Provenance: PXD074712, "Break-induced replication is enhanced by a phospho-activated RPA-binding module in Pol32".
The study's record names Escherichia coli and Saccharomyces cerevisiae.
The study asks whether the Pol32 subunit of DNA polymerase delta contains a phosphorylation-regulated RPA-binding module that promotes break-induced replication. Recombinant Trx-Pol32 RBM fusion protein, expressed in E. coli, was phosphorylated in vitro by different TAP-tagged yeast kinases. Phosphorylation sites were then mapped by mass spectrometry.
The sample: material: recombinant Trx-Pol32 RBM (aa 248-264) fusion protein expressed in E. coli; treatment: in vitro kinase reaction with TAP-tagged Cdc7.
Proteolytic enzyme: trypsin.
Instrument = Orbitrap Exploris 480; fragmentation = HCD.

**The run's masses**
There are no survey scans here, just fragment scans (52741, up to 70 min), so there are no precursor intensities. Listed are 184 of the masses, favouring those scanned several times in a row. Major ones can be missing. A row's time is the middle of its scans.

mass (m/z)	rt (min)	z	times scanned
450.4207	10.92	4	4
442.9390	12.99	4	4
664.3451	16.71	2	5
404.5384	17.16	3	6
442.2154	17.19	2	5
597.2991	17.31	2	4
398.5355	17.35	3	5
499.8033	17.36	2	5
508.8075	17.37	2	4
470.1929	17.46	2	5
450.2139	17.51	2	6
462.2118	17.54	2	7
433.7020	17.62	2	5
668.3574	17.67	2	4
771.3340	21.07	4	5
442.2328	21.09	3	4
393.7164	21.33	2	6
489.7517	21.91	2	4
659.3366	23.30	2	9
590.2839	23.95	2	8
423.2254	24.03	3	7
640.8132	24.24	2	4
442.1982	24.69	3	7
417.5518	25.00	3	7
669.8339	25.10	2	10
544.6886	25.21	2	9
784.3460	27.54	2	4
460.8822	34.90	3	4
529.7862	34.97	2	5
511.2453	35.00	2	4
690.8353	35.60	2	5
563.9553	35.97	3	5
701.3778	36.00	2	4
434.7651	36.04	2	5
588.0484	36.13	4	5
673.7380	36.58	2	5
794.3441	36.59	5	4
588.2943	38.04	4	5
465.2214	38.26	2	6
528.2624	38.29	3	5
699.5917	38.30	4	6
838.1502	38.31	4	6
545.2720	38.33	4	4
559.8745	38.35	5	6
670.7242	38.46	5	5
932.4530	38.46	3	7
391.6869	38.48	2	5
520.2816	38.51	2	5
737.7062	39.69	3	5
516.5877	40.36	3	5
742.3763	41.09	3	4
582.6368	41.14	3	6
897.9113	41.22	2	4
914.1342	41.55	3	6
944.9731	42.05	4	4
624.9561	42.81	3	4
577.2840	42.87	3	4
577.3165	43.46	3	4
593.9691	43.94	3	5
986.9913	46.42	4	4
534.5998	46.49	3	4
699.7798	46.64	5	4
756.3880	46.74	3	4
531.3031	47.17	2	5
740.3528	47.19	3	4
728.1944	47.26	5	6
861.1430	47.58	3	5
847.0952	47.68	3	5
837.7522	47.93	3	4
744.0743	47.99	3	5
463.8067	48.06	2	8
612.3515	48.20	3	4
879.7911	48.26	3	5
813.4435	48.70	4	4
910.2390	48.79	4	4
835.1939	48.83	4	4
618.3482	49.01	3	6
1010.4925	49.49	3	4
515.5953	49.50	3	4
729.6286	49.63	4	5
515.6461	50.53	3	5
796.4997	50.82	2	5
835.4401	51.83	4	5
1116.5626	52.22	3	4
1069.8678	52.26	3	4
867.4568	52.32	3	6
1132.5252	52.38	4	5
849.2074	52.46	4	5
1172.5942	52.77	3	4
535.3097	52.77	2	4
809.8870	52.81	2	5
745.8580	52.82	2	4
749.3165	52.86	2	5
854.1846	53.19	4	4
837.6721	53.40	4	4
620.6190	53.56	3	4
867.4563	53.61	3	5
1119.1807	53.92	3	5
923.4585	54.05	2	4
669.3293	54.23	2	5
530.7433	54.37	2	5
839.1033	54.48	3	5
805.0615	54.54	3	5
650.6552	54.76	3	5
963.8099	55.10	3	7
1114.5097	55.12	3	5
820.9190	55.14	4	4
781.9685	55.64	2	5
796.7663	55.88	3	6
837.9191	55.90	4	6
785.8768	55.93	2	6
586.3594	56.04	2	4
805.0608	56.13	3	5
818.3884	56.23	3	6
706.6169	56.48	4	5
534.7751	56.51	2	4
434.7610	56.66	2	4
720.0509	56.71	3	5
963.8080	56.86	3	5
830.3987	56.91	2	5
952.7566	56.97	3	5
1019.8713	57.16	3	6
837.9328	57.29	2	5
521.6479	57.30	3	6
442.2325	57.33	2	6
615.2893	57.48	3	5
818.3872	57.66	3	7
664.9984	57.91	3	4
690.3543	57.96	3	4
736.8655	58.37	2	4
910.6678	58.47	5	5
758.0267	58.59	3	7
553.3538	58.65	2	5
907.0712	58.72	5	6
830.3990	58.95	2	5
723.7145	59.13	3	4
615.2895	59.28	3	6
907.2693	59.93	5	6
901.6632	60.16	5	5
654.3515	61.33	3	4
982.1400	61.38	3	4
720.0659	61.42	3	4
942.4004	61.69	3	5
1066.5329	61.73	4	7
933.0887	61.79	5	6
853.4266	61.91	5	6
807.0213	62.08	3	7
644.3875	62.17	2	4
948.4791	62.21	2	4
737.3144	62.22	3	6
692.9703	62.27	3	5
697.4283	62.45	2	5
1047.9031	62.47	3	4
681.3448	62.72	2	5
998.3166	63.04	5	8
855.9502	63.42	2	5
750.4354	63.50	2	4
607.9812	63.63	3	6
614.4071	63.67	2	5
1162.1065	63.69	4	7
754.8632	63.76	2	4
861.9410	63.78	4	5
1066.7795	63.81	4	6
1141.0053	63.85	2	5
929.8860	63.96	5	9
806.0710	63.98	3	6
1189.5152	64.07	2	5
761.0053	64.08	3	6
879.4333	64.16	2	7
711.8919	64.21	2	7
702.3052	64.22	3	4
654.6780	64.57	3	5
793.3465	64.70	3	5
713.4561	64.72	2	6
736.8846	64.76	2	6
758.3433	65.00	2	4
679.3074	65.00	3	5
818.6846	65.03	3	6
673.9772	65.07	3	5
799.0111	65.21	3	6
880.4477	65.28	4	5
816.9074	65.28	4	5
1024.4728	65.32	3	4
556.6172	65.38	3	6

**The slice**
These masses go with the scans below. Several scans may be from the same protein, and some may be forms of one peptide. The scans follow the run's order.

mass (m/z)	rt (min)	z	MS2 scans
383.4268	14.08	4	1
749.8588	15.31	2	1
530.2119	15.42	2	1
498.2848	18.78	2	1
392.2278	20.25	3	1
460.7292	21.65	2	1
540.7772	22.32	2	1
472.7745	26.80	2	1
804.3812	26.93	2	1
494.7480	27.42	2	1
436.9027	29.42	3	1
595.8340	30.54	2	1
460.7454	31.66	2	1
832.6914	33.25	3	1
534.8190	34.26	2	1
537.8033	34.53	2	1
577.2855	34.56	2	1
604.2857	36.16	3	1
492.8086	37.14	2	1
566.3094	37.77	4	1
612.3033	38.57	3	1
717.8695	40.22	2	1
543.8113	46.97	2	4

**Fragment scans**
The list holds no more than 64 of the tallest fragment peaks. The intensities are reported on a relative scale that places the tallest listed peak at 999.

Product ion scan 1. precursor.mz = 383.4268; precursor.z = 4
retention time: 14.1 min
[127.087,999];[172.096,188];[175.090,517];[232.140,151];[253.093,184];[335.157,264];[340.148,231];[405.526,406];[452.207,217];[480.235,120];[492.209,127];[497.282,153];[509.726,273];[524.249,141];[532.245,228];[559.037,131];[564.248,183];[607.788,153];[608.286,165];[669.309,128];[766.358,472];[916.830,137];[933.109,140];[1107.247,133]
Fragment matches: a2 = 175.090; y2 = 232.140; internal DH = 253.093; y7^2 = 335.157; y10^3 = 340.148; y12^3 = 405.526; y9^2 = 452.207; y10^2 = 509.726; y6 = 532.245; y12^2 = 607.788; y12^2 iso1 = 608.286; y7 = 669.309; y8 = 766.358
Match: AMNPVDHPHGGGEGR
Conf.: 99%
Alternatives: -
Source protein: Large ribosomal subunit protein uL2 (rplB, P60424)

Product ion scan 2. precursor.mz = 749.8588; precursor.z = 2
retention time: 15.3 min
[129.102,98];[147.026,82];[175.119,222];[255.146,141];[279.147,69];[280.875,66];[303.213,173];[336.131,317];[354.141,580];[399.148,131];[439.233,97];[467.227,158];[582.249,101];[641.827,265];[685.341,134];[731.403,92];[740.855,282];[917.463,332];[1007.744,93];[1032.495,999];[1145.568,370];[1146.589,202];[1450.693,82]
Fragment matches: y1 = 175.119; y2 = 303.213; b3-H2O = 336.131; b3 = 354.141; b4 = 467.227; b5 = 582.249; y11^2 = 641.827; y12^2 = 685.341; y6 = 731.403; prec-H2O^2 = 740.855; y8 = 917.463; y9 = 1032.495; y10 = 1145.568
Match: ESHLN[Deamidated]GEAEVEKR
Conf.: 99%
Alternatives: -
Source protein: Cell division protein FtsA (ftsA, P0ABH2)

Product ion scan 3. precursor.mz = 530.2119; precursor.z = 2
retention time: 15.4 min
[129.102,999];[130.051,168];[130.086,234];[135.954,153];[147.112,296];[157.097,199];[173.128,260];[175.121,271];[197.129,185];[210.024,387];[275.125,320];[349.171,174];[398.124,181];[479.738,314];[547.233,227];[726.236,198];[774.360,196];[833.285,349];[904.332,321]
Fragment matches: no ion series assigned
Match: not identified

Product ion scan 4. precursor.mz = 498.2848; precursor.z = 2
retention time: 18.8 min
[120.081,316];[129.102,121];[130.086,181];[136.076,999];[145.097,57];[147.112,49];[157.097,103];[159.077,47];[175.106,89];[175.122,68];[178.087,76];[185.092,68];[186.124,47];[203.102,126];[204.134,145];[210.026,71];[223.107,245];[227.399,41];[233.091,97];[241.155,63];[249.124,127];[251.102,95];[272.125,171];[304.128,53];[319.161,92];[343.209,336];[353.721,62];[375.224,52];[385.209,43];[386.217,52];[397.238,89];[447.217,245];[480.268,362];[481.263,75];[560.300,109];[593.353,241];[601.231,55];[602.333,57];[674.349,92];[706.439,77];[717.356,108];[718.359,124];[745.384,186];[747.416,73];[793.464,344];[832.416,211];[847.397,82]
Fragment matches: a2 = 175.106; y1 = 175.122; b2-H2O = 185.092; b2 = 203.102; b3-H2O = 272.125; y3 = 343.209; y6^2 = 353.721; b4-H2O = 385.209; y7^2 = 397.238; y4 = 480.268; y5 = 593.353; y6 = 706.439; y7 = 793.464
Match: TTSLLHPAR
Conf.: 99%
Alternatives: -
Source protein: Uncharacterized HTH-type transcriptional regulator YpdC (ypdC, P77396)

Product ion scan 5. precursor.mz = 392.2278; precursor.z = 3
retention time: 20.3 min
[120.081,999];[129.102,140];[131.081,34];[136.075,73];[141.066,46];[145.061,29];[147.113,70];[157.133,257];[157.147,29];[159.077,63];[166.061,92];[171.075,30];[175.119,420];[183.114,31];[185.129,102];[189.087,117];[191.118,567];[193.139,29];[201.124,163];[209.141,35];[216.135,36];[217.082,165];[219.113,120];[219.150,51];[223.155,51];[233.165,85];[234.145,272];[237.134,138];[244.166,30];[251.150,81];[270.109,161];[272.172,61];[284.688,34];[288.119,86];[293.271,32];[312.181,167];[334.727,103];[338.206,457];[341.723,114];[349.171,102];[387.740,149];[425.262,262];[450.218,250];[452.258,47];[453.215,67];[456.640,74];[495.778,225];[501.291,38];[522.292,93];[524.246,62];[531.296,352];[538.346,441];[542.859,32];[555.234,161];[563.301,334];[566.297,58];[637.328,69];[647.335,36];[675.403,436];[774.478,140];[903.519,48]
Fragment matches: internal AS-CO = 131.081; internal AS-H2O = 141.066; a2 = 157.133; internal AS = 159.077; y1 = 175.119; b2 = 185.129; internal SE-CO = 189.087; internal VH-CO = 209.141; internal SE = 217.082; internal HL-CO = 223.155; internal VH = 237.134; a3 = 244.166; internal HL = 251.150; internal ASE-H2O = 270.109; internal ASE = 288.119; y2 = 312.181; y5^2 = 338.206; y6^2 = 387.740; y3 = 425.262; y7^2 = 452.258; y8^2 = 495.778; internal HLIH = 501.291; y9-H2O^2 = 522.292; y9^2 = 531.296; y4 = 538.346; b6 = 637.328; y5 = 675.403; y6 = 774.478; y7 = 903.519
Match: IASEVHLIHR
Conf.: 99%
Alternatives: -
Source protein: Thioredoxin reductase (trxB, P0A9P5)

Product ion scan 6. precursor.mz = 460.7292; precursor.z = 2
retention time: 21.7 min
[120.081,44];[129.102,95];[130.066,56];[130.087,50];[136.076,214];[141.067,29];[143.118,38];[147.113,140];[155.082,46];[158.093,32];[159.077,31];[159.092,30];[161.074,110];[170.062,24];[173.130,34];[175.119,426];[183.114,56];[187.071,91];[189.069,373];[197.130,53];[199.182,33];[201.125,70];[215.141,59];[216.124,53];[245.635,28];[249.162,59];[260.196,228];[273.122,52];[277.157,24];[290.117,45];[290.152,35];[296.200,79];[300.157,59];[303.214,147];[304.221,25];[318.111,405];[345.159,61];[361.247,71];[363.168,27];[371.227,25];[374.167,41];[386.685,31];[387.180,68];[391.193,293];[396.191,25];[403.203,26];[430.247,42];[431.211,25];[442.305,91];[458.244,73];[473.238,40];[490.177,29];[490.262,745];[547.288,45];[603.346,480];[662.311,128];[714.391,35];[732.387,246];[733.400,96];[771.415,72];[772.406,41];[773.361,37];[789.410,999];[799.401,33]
Fragment matches: y1-NH3 = 158.093; internal GE-CO = 159.077; a2 = 161.074; internal VT-CO = 173.130; y1 = 175.119; internal VT-H2O = 183.114; internal GE = 187.071; b2 = 189.069; internal VT = 201.125; y4^2 = 245.635; y2-NH3 = 273.122; a3 = 290.117; internal GEI = 300.157; b3 = 318.111; y3-NH3 = 374.167; y3 = 391.193; y4-NH3 = 473.238; y4 = 490.262; y5 = 603.346; y6 = 732.387; y7 = 789.410
Match: MGEIVTDR
Conf.: 99%
Alternatives: -
Source protein: DNA topoisomerase 1 (topA, P06612)

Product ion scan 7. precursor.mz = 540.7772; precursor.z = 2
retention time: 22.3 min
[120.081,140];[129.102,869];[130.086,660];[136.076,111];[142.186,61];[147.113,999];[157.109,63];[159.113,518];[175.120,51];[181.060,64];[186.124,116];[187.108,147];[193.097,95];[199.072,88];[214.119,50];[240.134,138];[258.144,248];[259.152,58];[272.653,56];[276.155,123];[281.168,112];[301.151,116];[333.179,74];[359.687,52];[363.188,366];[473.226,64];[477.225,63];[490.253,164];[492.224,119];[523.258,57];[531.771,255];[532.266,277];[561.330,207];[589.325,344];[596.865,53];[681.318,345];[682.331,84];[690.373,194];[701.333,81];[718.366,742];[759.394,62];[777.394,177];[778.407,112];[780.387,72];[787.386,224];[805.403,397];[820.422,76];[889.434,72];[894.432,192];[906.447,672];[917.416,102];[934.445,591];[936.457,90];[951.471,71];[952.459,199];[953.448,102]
Fragment matches: immonium F = 120.081; y1-H2O = 129.102; y1-NH3 = 130.086; y1 = 147.113; y2-H2O = 258.144; y2 = 276.155; b5^2 = 359.687; y3 = 363.188; b3-NH3 = 473.226; b3 = 490.253; prec-H2O^2 = 531.771; prec-NH3^2 = 532.266; a4 = 561.330; b4 = 589.325; a5 = 690.373; b5 = 718.366; b6-H2O = 787.386; b6 = 805.403; a7 = 906.447; b7-NH3 = 917.416; b7 = 934.445
Match: RFWVESEK
Conf.: 98%
Alternatives: -
Source protein: Large ribosomal subunit protein bL28 (rpmB, P0A7M4)

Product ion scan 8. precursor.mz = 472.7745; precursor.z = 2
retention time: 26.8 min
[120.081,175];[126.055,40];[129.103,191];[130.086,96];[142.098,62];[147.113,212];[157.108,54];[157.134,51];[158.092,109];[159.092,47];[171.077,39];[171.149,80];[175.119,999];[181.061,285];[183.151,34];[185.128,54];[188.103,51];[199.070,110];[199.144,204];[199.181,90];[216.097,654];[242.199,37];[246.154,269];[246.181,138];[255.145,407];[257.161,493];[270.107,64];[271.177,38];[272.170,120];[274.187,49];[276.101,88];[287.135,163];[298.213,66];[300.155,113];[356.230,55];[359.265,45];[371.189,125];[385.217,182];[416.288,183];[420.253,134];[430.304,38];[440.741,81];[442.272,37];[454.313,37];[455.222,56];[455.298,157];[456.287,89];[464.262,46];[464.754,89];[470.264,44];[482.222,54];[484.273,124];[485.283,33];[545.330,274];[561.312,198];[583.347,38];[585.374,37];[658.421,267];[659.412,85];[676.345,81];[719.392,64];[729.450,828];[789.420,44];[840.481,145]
Fragment matches: y1-H2O = 129.103; y1-NH3 = 130.086; y1 = 147.113; a2 = 188.103; b2-NH3 = 199.070; b2 = 216.097; y2 = 246.181; b3-NH3 = 270.107; b3 = 287.135; internal IEG = 300.155; y3 = 359.265; y4 = 416.288; y8-H2O^2 = 420.253; prec-NH3^2 = 464.262; y5 = 545.330; y7 = 729.450; y8-NH3 = 840.481
Match: SQAIEGLVK
Conf.: 99%
Alternatives: -
Source protein: Trigger factor (tig, P0A851)

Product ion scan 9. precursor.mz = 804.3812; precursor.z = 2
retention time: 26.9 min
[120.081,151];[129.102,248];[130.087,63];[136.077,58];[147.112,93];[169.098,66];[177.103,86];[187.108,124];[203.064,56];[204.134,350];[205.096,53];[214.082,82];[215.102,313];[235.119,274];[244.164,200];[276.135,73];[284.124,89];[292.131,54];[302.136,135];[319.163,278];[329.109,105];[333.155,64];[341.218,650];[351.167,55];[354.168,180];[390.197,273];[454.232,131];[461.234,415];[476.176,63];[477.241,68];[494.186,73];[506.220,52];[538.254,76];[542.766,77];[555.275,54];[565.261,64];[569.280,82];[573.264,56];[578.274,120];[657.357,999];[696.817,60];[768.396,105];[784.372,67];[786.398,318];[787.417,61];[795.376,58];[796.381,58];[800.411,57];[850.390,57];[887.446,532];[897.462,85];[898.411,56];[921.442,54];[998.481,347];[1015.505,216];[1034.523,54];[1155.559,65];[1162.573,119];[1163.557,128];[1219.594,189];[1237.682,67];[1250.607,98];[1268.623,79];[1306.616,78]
Fragment matches: immonium F = 120.081; y1-H2O = 129.102; y1-NH3 = 130.087; y1 = 147.112; internal GF-CO = 177.103; a2 = 187.108; y2 = 204.134; internal GF = 205.096; b2 = 215.102; internal FQ = 276.135; b3-H2O = 284.124; internal SGF = 292.131; b3 = 302.136; y3 = 319.163; internal GFQ = 333.155; y4 = 390.197; internal PVAAD = 454.232; y5 = 461.234; y7 = 657.357; y8 = 786.398; prec-H2O^2 = 795.376; y9 = 887.446; y10-NH3 = 998.481; y10 = 1015.505; y11 = 1162.573; y12 = 1219.594; y13 = 1306.616
Match: VDSSGFQTEPVAADGK
Conf.: 99%
Alternatives: -
Source protein: Outer membrane protein assembly factor BamB (bamB, P77774)

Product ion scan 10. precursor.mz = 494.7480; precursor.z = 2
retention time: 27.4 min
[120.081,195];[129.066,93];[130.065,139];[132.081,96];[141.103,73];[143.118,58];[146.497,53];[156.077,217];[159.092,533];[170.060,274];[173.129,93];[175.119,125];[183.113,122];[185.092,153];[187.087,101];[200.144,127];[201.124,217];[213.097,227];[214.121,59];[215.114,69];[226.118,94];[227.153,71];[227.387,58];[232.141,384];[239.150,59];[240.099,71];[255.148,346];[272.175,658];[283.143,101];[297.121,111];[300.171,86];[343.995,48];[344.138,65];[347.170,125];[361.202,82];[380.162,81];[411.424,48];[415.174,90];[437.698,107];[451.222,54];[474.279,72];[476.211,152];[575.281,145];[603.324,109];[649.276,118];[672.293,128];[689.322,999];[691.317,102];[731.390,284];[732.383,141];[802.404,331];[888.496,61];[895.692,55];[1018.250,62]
Fragment matches: immonium W = 159.092; y1 = 175.119; internal NV = 214.121; y2-NH3 = 215.114; y2 = 232.141; a2 = 272.175; b2 = 300.171; y3 = 347.170; y4 = 476.211; y5 = 575.281; y6-NH3 = 672.293; y6 = 689.322; y7 = 802.404
Match: WINVEDGR
Conf.: 99%
Alternatives: -
Source protein: Outer membrane protein assembly factor BamB (bamB, P77774)

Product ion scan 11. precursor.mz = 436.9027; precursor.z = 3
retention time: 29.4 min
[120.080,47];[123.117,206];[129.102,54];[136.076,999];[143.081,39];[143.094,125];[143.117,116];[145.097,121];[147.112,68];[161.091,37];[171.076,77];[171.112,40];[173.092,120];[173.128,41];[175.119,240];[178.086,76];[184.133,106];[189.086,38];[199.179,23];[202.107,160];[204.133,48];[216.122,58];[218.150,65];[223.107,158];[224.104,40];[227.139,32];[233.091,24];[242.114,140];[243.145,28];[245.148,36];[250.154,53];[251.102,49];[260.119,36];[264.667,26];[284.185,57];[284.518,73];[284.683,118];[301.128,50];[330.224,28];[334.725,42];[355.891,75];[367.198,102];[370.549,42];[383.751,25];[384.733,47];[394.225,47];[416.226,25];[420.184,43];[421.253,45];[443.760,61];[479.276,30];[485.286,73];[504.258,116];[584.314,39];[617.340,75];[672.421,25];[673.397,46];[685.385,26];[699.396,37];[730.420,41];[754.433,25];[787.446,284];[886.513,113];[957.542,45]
Fragment matches: y1-H2O = 129.102; immonium Y = 136.076; internal AV-CO = 143.117; internal TA-CO = 145.097; y1 = 147.112; internal ST-CO = 161.091; internal ST-H2O = 171.076; internal AV = 171.112; internal TA = 173.092; internal ST = 189.086; y2 = 204.133; a2 = 223.107; b2-H2O = 233.091; b2 = 251.102; internal HY = 301.128; y3 = 367.198; y7^2 = 394.225; internal GLLH = 421.253; y8^2 = 443.760; y9^2 = 479.276; y4 = 504.258; y5 = 617.340; y6 = 730.420; y7 = 787.446; y8 = 886.513; y9 = 957.542
Match: YSTAVGLLHYGK
Conf.: 99%
Alternatives: -
Source protein: Cell division protein FtsA (ftsA, P0ABH2)

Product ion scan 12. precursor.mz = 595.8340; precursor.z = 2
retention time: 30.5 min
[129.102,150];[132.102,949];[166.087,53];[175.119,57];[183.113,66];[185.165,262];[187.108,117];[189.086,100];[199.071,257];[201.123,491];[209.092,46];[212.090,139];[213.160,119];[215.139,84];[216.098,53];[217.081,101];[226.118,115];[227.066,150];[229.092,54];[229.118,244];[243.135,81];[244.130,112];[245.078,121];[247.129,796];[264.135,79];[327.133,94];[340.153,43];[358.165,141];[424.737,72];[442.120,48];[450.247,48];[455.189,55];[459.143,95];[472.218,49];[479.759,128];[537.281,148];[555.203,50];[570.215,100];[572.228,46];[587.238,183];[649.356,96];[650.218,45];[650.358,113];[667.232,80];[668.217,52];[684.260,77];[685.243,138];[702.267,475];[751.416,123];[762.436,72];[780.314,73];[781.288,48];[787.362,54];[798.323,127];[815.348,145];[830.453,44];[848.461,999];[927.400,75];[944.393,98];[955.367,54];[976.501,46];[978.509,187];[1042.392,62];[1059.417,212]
Fragment matches: y1-H2O = 129.102; a2 = 185.165; b2 = 213.160; y2-NH3 = 244.130; y6 = 649.356; y7 = 762.436; y9 = 978.509
Match: VLSEITSSLNK
Conf.: 90%
Alternatives: -
Source protein: Pyrroline-5-carboxylate reductase (proC, P0A9L8)
Likely co-fragmented peptide: DTQPTLSFQR, 2+, precursor 596.80. Ions: y1 = 175.119; b2 = 217.081; y3 = 450.247; y4 = 537.281; y5 = 650.358; y7 = 848.461

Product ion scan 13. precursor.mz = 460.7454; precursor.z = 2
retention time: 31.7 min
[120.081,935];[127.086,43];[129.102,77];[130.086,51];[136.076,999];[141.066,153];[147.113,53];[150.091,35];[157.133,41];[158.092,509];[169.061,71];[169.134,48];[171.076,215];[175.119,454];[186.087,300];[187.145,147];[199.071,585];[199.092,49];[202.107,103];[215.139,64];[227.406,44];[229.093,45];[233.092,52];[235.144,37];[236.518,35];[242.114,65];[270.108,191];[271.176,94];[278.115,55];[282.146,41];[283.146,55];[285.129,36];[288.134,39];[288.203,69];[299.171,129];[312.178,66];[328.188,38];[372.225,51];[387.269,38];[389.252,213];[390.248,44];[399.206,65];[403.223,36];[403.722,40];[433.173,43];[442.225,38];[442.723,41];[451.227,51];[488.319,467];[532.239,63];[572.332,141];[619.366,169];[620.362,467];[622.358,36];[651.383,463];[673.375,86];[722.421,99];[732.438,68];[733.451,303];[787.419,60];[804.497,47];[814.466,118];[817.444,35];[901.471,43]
Fragment matches: immonium Y = 136.076; y1-NH3 = 158.092; a2 = 171.076; y1 = 175.119; internal TL-CO = 187.145; b2 = 199.071; internal TL = 215.139; a3 = 242.114; b3 = 270.108; y2-NH3 = 271.176; y2 = 288.203; y3-NH3 = 372.225; y3 = 389.252; b4 = 433.173; y4 = 488.319; b5 = 532.239; y5 = 651.383; y6 = 722.421
Match: [Delta:H(2)C(2)]-DGAYVTLR
Conf.: 85%
Alternatives: none of these [15%]
Source protein: Large ribosomal subunit protein uL2 (rplB, P60424)

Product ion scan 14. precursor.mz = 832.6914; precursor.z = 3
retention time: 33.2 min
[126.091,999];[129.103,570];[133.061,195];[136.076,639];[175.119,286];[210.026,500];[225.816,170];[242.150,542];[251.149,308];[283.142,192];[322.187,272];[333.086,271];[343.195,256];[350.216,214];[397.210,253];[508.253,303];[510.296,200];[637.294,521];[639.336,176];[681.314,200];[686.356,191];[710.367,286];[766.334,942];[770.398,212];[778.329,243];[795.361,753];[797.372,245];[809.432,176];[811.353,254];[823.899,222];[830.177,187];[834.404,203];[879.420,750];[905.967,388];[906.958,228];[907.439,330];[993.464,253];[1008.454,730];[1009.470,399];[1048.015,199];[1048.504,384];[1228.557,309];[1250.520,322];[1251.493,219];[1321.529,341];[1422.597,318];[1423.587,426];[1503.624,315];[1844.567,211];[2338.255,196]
Fragment matches: immonium Y = 136.076; y1 = 175.119; b2 = 251.149; y2 = 322.187; internal C[Carbamidomethyl]DG = 333.086; b3 = 350.216; y4 = 508.253; y5 = 637.294; b6 = 681.314; y6 = 766.334; b7-NH3 = 778.329; b7 = 795.361; y7 = 879.420; b9 = 993.464; y8 = 1008.454; y10 = 1228.557; b11-H2O = 1250.520; b11-NH3 = 1251.493; y12 = 1503.624
Match: LHVC[Carbamidomethyl]GNNPTC[Carbamidomethyl]DGYEIEEGEFR
Conf.: 99%
Alternatives: -
Source protein: DNA topoisomerase 1 (topA, P06612)

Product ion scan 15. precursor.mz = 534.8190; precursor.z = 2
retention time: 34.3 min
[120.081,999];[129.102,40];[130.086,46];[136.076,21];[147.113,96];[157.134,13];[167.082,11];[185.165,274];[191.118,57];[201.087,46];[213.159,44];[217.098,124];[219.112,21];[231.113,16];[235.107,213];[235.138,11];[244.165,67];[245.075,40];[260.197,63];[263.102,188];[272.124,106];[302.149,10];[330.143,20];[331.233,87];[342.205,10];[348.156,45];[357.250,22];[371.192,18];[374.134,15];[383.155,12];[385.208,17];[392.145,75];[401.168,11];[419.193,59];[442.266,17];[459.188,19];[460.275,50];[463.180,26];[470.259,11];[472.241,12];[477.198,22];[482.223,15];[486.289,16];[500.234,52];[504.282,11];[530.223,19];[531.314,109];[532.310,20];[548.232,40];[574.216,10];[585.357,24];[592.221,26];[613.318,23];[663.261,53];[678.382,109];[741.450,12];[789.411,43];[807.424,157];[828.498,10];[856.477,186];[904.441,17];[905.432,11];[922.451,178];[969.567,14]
Fragment matches: y1-H2O = 129.102; y1-NH3 = 130.086; y1 = 147.113; a2 = 185.165; b2 = 213.159; y2 = 244.165; y3 = 357.250; b4 = 385.208; y4 = 486.289; y5 = 585.357; y7 = 741.450; y8 = 856.477; y9 = 969.567
Match: VIN[Deamidated]GVVELPK
Conf.: 99%
Alternatives: -
Source protein: Protein YdgH (ydgH, P76177)

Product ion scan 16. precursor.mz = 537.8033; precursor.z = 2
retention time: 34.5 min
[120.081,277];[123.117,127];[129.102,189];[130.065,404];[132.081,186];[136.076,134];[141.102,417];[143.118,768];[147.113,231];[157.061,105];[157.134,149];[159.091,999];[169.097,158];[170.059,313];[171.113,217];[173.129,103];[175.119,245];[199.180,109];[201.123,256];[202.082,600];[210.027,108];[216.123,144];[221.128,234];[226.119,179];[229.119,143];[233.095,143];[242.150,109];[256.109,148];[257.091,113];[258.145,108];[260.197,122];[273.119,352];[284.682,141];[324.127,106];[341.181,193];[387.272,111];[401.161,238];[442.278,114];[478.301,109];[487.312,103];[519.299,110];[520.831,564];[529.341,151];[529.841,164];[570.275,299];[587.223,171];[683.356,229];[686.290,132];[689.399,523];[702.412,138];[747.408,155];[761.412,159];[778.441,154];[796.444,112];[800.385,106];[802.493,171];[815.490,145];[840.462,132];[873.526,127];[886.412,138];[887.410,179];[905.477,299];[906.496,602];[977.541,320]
Fragment matches: y1-H2O = 129.102; y1 = 147.113; b2 = 202.082; y2 = 260.197; b3 = 273.119; y4 = 519.299; y6 = 689.399; y7 = 802.493; y8 = 873.526
Match: SNAIGLMQLK
Conf.: 99%
Alternatives: -
Source protein: Endo-type membrane-bound lytic murein transglycosylase A (emtA, Q8XDJ7)

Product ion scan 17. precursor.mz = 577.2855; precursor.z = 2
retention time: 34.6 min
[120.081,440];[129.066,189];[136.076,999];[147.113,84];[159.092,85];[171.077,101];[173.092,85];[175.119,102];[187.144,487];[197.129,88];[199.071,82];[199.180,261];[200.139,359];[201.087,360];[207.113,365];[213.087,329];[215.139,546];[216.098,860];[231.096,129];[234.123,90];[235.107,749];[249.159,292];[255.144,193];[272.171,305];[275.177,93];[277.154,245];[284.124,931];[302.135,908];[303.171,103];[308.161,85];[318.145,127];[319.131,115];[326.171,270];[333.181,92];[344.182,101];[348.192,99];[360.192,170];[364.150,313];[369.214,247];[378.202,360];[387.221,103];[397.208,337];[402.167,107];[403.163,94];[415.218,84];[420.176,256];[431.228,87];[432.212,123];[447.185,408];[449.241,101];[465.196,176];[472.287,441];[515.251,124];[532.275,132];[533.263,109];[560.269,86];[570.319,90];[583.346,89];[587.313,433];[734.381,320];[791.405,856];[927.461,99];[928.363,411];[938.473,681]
Fragment matches: immonium F = 120.081; y1 = 175.119; b2-NH3 = 199.071; b2 = 216.098; y2-NH3 = 255.144; y2 = 272.171; internal FDT = 364.150; b4-NH3 = 403.163; y4 = 472.287; y5 = 587.313; y6 = 734.381; y7 = 791.405; y8 = 938.473
Match: TNFGFDTVPR
Conf.: 99%
Alternatives: -
Source protein: Flagellar L-ring protein (flgH, P0A6S1)

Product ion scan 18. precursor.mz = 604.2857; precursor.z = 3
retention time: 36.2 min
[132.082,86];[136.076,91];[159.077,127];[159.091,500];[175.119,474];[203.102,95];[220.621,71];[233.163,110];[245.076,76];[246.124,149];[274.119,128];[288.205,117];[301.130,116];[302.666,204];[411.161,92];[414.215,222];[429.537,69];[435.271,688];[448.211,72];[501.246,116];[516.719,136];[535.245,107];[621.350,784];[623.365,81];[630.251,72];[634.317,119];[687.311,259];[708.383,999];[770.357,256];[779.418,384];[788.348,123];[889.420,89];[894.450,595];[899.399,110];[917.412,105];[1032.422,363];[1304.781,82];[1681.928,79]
Fragment matches: immonium Y = 136.076; internal AS = 159.077; immonium W = 159.091; y1 = 175.119; internal ED = 245.076; internal SW-CO = 246.124; internal SW = 274.119; y2 = 288.205; internal YH = 301.130; y4-NH3^2 = 302.666; internal HSGE = 411.161; b3 = 414.215; y3 = 435.271; b4 = 501.246; b9^2 = 516.719; y4 = 621.350; b6 = 687.311; y5 = 708.383; b7-H2O = 770.357; y6 = 779.418; b7 = 788.348; y7 = 894.450; b8-H2O = 899.399; b8 = 917.412; b9 = 1032.422
Match: IYHSGETEDASWFLR
Conf.: 99%
Alternatives: -
Source protein: Putative esterase YheT (yheT, P45524)

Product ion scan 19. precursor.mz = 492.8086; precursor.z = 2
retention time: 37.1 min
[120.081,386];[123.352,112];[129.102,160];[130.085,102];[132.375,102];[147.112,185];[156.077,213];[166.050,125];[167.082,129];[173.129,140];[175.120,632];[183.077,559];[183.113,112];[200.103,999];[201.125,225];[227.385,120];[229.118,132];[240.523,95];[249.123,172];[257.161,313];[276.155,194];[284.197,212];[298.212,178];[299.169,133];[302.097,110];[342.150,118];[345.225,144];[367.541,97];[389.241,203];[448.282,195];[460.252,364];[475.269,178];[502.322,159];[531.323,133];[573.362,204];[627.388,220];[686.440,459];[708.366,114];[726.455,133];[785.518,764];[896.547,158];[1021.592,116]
Fragment matches: y1-H2O = 129.102; y1-NH3 = 130.085; y1 = 147.112; b2-NH3 = 183.077; b2 = 200.103; y2 = 276.155; internal VLA = 284.197; internal LAL = 298.212; b3 = 299.169; y3 = 389.241; y8-H2O^2 = 448.282; y4 = 502.322; y5 = 573.362; y6 = 686.440; y7 = 785.518; y8-NH3 = 896.547
Match: AQVLALLEK
Conf.: 99%
Alternatives: -
Source protein: Succinyl-diaminopimelate desuccinylase (dapE, Q8XBE0)

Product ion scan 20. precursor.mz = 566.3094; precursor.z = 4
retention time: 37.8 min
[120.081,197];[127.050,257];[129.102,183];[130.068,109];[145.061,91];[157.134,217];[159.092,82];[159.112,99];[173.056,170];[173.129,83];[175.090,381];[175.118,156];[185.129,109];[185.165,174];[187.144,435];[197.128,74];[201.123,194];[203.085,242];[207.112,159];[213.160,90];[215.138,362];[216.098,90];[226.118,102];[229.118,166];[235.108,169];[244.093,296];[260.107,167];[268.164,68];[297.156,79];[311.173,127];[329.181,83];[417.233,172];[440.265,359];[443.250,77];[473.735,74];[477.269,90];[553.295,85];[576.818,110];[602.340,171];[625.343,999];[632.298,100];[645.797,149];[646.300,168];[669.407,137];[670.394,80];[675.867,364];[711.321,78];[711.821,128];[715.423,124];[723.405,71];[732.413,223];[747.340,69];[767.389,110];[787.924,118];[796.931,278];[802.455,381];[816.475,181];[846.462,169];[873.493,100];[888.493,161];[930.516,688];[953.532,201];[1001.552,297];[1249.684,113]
Fragment matches: immonium F = 120.081; a2 = 145.061; internal AL-CO = 157.134; b2 = 173.056; y1 = 175.118; internal AL = 185.129; internal LV-CO = 185.165; internal LT-CO = 187.144; internal LT-H2O = 197.128; internal VE-CO = 201.123; internal LV = 213.160; internal LT = 215.138; a3 = 216.098; internal VE = 229.118; b3 = 244.093; internal PAQ = 297.156; y11^3 = 417.233; y4 = 440.265; internal TLVE = 443.250; y8^2 = 477.269; b6-H2O = 553.295; y10^2 = 576.818; y16^3 = 602.340; y11^2 = 625.343; y6 = 669.407; y12^2 = 675.867; y13-H2O^2 = 723.405; y13^2 = 732.413; y14-H2O^2 = 787.924; y14^2 = 796.931; y7 = 816.475; y15^2 = 846.462; y8 = 953.532; y18-NH3^2 = 1001.552; y11 = 1249.684
Match: GDALTLVELTPAQHFTKPPAR
Conf.: 99%
Alternatives: -
Source protein: DNA topoisomerase 1 (topA, P06612)

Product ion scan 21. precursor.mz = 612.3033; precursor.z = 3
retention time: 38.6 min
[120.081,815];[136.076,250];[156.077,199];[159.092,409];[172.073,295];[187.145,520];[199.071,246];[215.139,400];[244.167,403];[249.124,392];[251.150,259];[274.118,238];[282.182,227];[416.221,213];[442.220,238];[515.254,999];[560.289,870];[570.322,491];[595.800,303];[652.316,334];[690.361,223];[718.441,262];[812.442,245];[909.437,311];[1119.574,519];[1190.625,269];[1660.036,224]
Fragment matches: immonium W = 159.092; b2 = 172.073; y4-H2O^2 = 249.124; internal SW = 274.118; internal APL = 282.182; y4 = 515.254; y9^2 = 560.289; y10^2 = 595.800; y5 = 652.316; y7 = 909.437; y9 = 1119.574; y10 = 1190.625
Match: GNTSWVAPLAWHPENR
Conf.: 90%
Alternatives: -
Source protein: Exodeoxyribonuclease I (sbcB, P04995)

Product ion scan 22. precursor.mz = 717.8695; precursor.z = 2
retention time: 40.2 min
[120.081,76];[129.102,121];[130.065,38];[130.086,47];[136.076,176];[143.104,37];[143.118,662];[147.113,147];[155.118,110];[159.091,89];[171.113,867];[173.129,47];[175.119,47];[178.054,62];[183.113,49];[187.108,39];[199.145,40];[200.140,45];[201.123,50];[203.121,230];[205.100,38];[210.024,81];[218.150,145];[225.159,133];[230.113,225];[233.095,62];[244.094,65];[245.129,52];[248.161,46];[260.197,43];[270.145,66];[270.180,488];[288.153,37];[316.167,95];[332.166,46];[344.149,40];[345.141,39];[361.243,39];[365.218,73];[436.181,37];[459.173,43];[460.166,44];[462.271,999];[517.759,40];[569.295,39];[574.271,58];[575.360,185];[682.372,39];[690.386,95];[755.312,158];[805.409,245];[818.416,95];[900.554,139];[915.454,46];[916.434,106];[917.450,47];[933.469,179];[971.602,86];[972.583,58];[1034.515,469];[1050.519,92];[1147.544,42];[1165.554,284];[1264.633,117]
Fragment matches: immonium F = 120.081; y1-H2O = 129.102; y1-NH3 = 130.086; a2 = 143.118; y1 = 147.113; b2 = 171.113; internal VV = 199.145; y2-H2O = 200.140; y2-NH3 = 201.123; internal MT-CO = 205.100; y2 = 218.150; internal TQ = 230.113; internal MT = 233.095; internal QD = 244.094; internal PF = 245.129; b3 = 270.180; internal PFA = 316.167; internal VMT = 332.166; internal TQD = 345.141; y3 = 365.218; internal TQDD = 460.166; y4 = 462.271; y9^2 = 517.759; y10-H2O^2 = 574.271; y5 = 575.360; y6 = 690.386; y7 = 805.409; y8-H2O = 915.454; y8-NH3 = 916.434; y8 = 933.469; y9 = 1034.515; y10-H2O = 1147.544; y10 = 1165.554; y11 = 1264.633
Match: AVVMTQDDLPFAK
Conf.: 99%
Alternatives: -
Source protein: UDP-3-O-(3-hydroxymyristoyl)glucosamine N-acyltransferase (lpxD, P65323)

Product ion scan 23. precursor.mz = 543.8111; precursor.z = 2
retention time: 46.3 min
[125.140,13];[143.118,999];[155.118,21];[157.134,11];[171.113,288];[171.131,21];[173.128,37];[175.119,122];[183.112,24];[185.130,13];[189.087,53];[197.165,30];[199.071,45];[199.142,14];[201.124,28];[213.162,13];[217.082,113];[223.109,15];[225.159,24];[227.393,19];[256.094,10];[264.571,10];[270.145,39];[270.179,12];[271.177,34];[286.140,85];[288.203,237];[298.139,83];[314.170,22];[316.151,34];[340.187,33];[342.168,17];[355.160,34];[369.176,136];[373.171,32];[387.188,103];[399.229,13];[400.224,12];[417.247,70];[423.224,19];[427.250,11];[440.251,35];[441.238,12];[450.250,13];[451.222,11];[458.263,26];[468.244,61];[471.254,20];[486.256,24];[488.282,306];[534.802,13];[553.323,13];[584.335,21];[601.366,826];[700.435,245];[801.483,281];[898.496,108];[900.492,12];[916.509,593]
Fragment matches: a2 = 143.118; internal LA-CO = 157.134; b2 = 171.113; internal TV-CO = 173.128; y1 = 175.119; internal TV-H2O = 183.112; internal LA = 185.130; internal DT-CO = 189.087; internal DT-H2O = 199.071; internal TV = 201.124; internal DT = 217.082; y2-NH3 = 271.177; b3 = 286.140; y2 = 288.203; internal DTV-H2O = 298.139; internal LAE = 314.170; internal DTV = 316.151; b4-H2O = 369.176; b4 = 387.188; y3 = 417.247; y8-NH3^2 = 450.250; a5 = 458.263; b5-H2O = 468.244; y4-NH3 = 471.254; b5 = 486.256; y4 = 488.282; prec-H2O^2 = 534.802; y5-NH3 = 584.335; y5 = 601.366; y6 = 700.435; y7 = 801.483; y8-H2O = 898.496; y8 = 916.509
Match: GIDTVLAELR
Conf.: 99%
Alternatives: -
Source protein: Large ribosomal subunit protein bL28 (rpmB, P0A7M4)

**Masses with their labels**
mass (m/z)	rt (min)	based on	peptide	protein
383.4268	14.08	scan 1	AMNPVDHPHGGGEGR	rplB
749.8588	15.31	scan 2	ESHLN[Deamidated]GEAEVEKR	ftsA
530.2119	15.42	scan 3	unassigned	-
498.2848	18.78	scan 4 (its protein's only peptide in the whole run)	TTSLLHPAR	ypdC (rests on one peptide)
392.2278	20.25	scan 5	IASEVHLIHR	trxB
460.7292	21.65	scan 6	MGEIVTDR	topA
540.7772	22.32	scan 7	RFWVESEK	rpmB
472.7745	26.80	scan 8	SQAIEGLVK	tig
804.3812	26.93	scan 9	VDSSGFQTEPVAADGK	bamB
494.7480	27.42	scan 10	WINVEDGR	bamB
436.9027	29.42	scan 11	YSTAVGLLHYGK	ftsA
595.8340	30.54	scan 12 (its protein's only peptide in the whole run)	VLSEITSSLNK	proC (rests on one peptide)
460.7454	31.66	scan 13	[Delta:H(2)C(2)]-DGAYVTLR	rplB
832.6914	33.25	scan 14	LHVC[Carbamidomethyl]GNNPTC[Carbamidomethyl]DGYEIEEGEFR	topA
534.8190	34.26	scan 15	VIN[Deamidated]GVVELPK	ydgH
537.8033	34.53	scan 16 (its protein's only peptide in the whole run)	SNAIGLMQLK	emtA (rests on one peptide)
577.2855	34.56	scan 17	TNFGFDTVPR	flgH
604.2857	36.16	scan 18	IYHSGETEDASWFLR	yheT
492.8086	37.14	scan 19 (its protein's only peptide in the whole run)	AQVLALLEK	dapE (rests on one peptide)
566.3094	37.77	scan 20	GDALTLVELTPAQHFTKPPAR	topA
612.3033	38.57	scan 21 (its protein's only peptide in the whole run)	GNTSWVAPLAWHPENR	sbcB (rests on one peptide)
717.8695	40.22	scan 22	AVVMTQDDLPFAK	lpxD
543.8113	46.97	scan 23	GIDTVLAELR	rpmB

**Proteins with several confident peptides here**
- Scans 1 and 13: 2 peptides of Large ribosomal subunit protein uL2 (rplB, P60424). These scans cover residues 168-175 and 224-238 of its 273 residues.
- Scans 2 and 11: 2 peptides of Cell division protein FtsA (ftsA, P0ABH2). These scans cover residues 376-400 of its 420 residues.
- Scans 6, 14 and 20: 3 peptides of DNA topoisomerase 1 (topA, P06612). These scans cover residues 456-476, 522-529 and 680-700 of its 865 residues.
- Scans 7 and 23: 2 peptides of Large ribosomal subunit protein bL28 (rpmB, P0A7M4). These scans cover residues 37-44 and 63-72 of its 78 residues.
- Scans 9 and 10: 2 peptides of Outer membrane protein assembly factor BamB (bamB, P77774). These scans cover residues 348-355 and 362-377 of its 392 residues.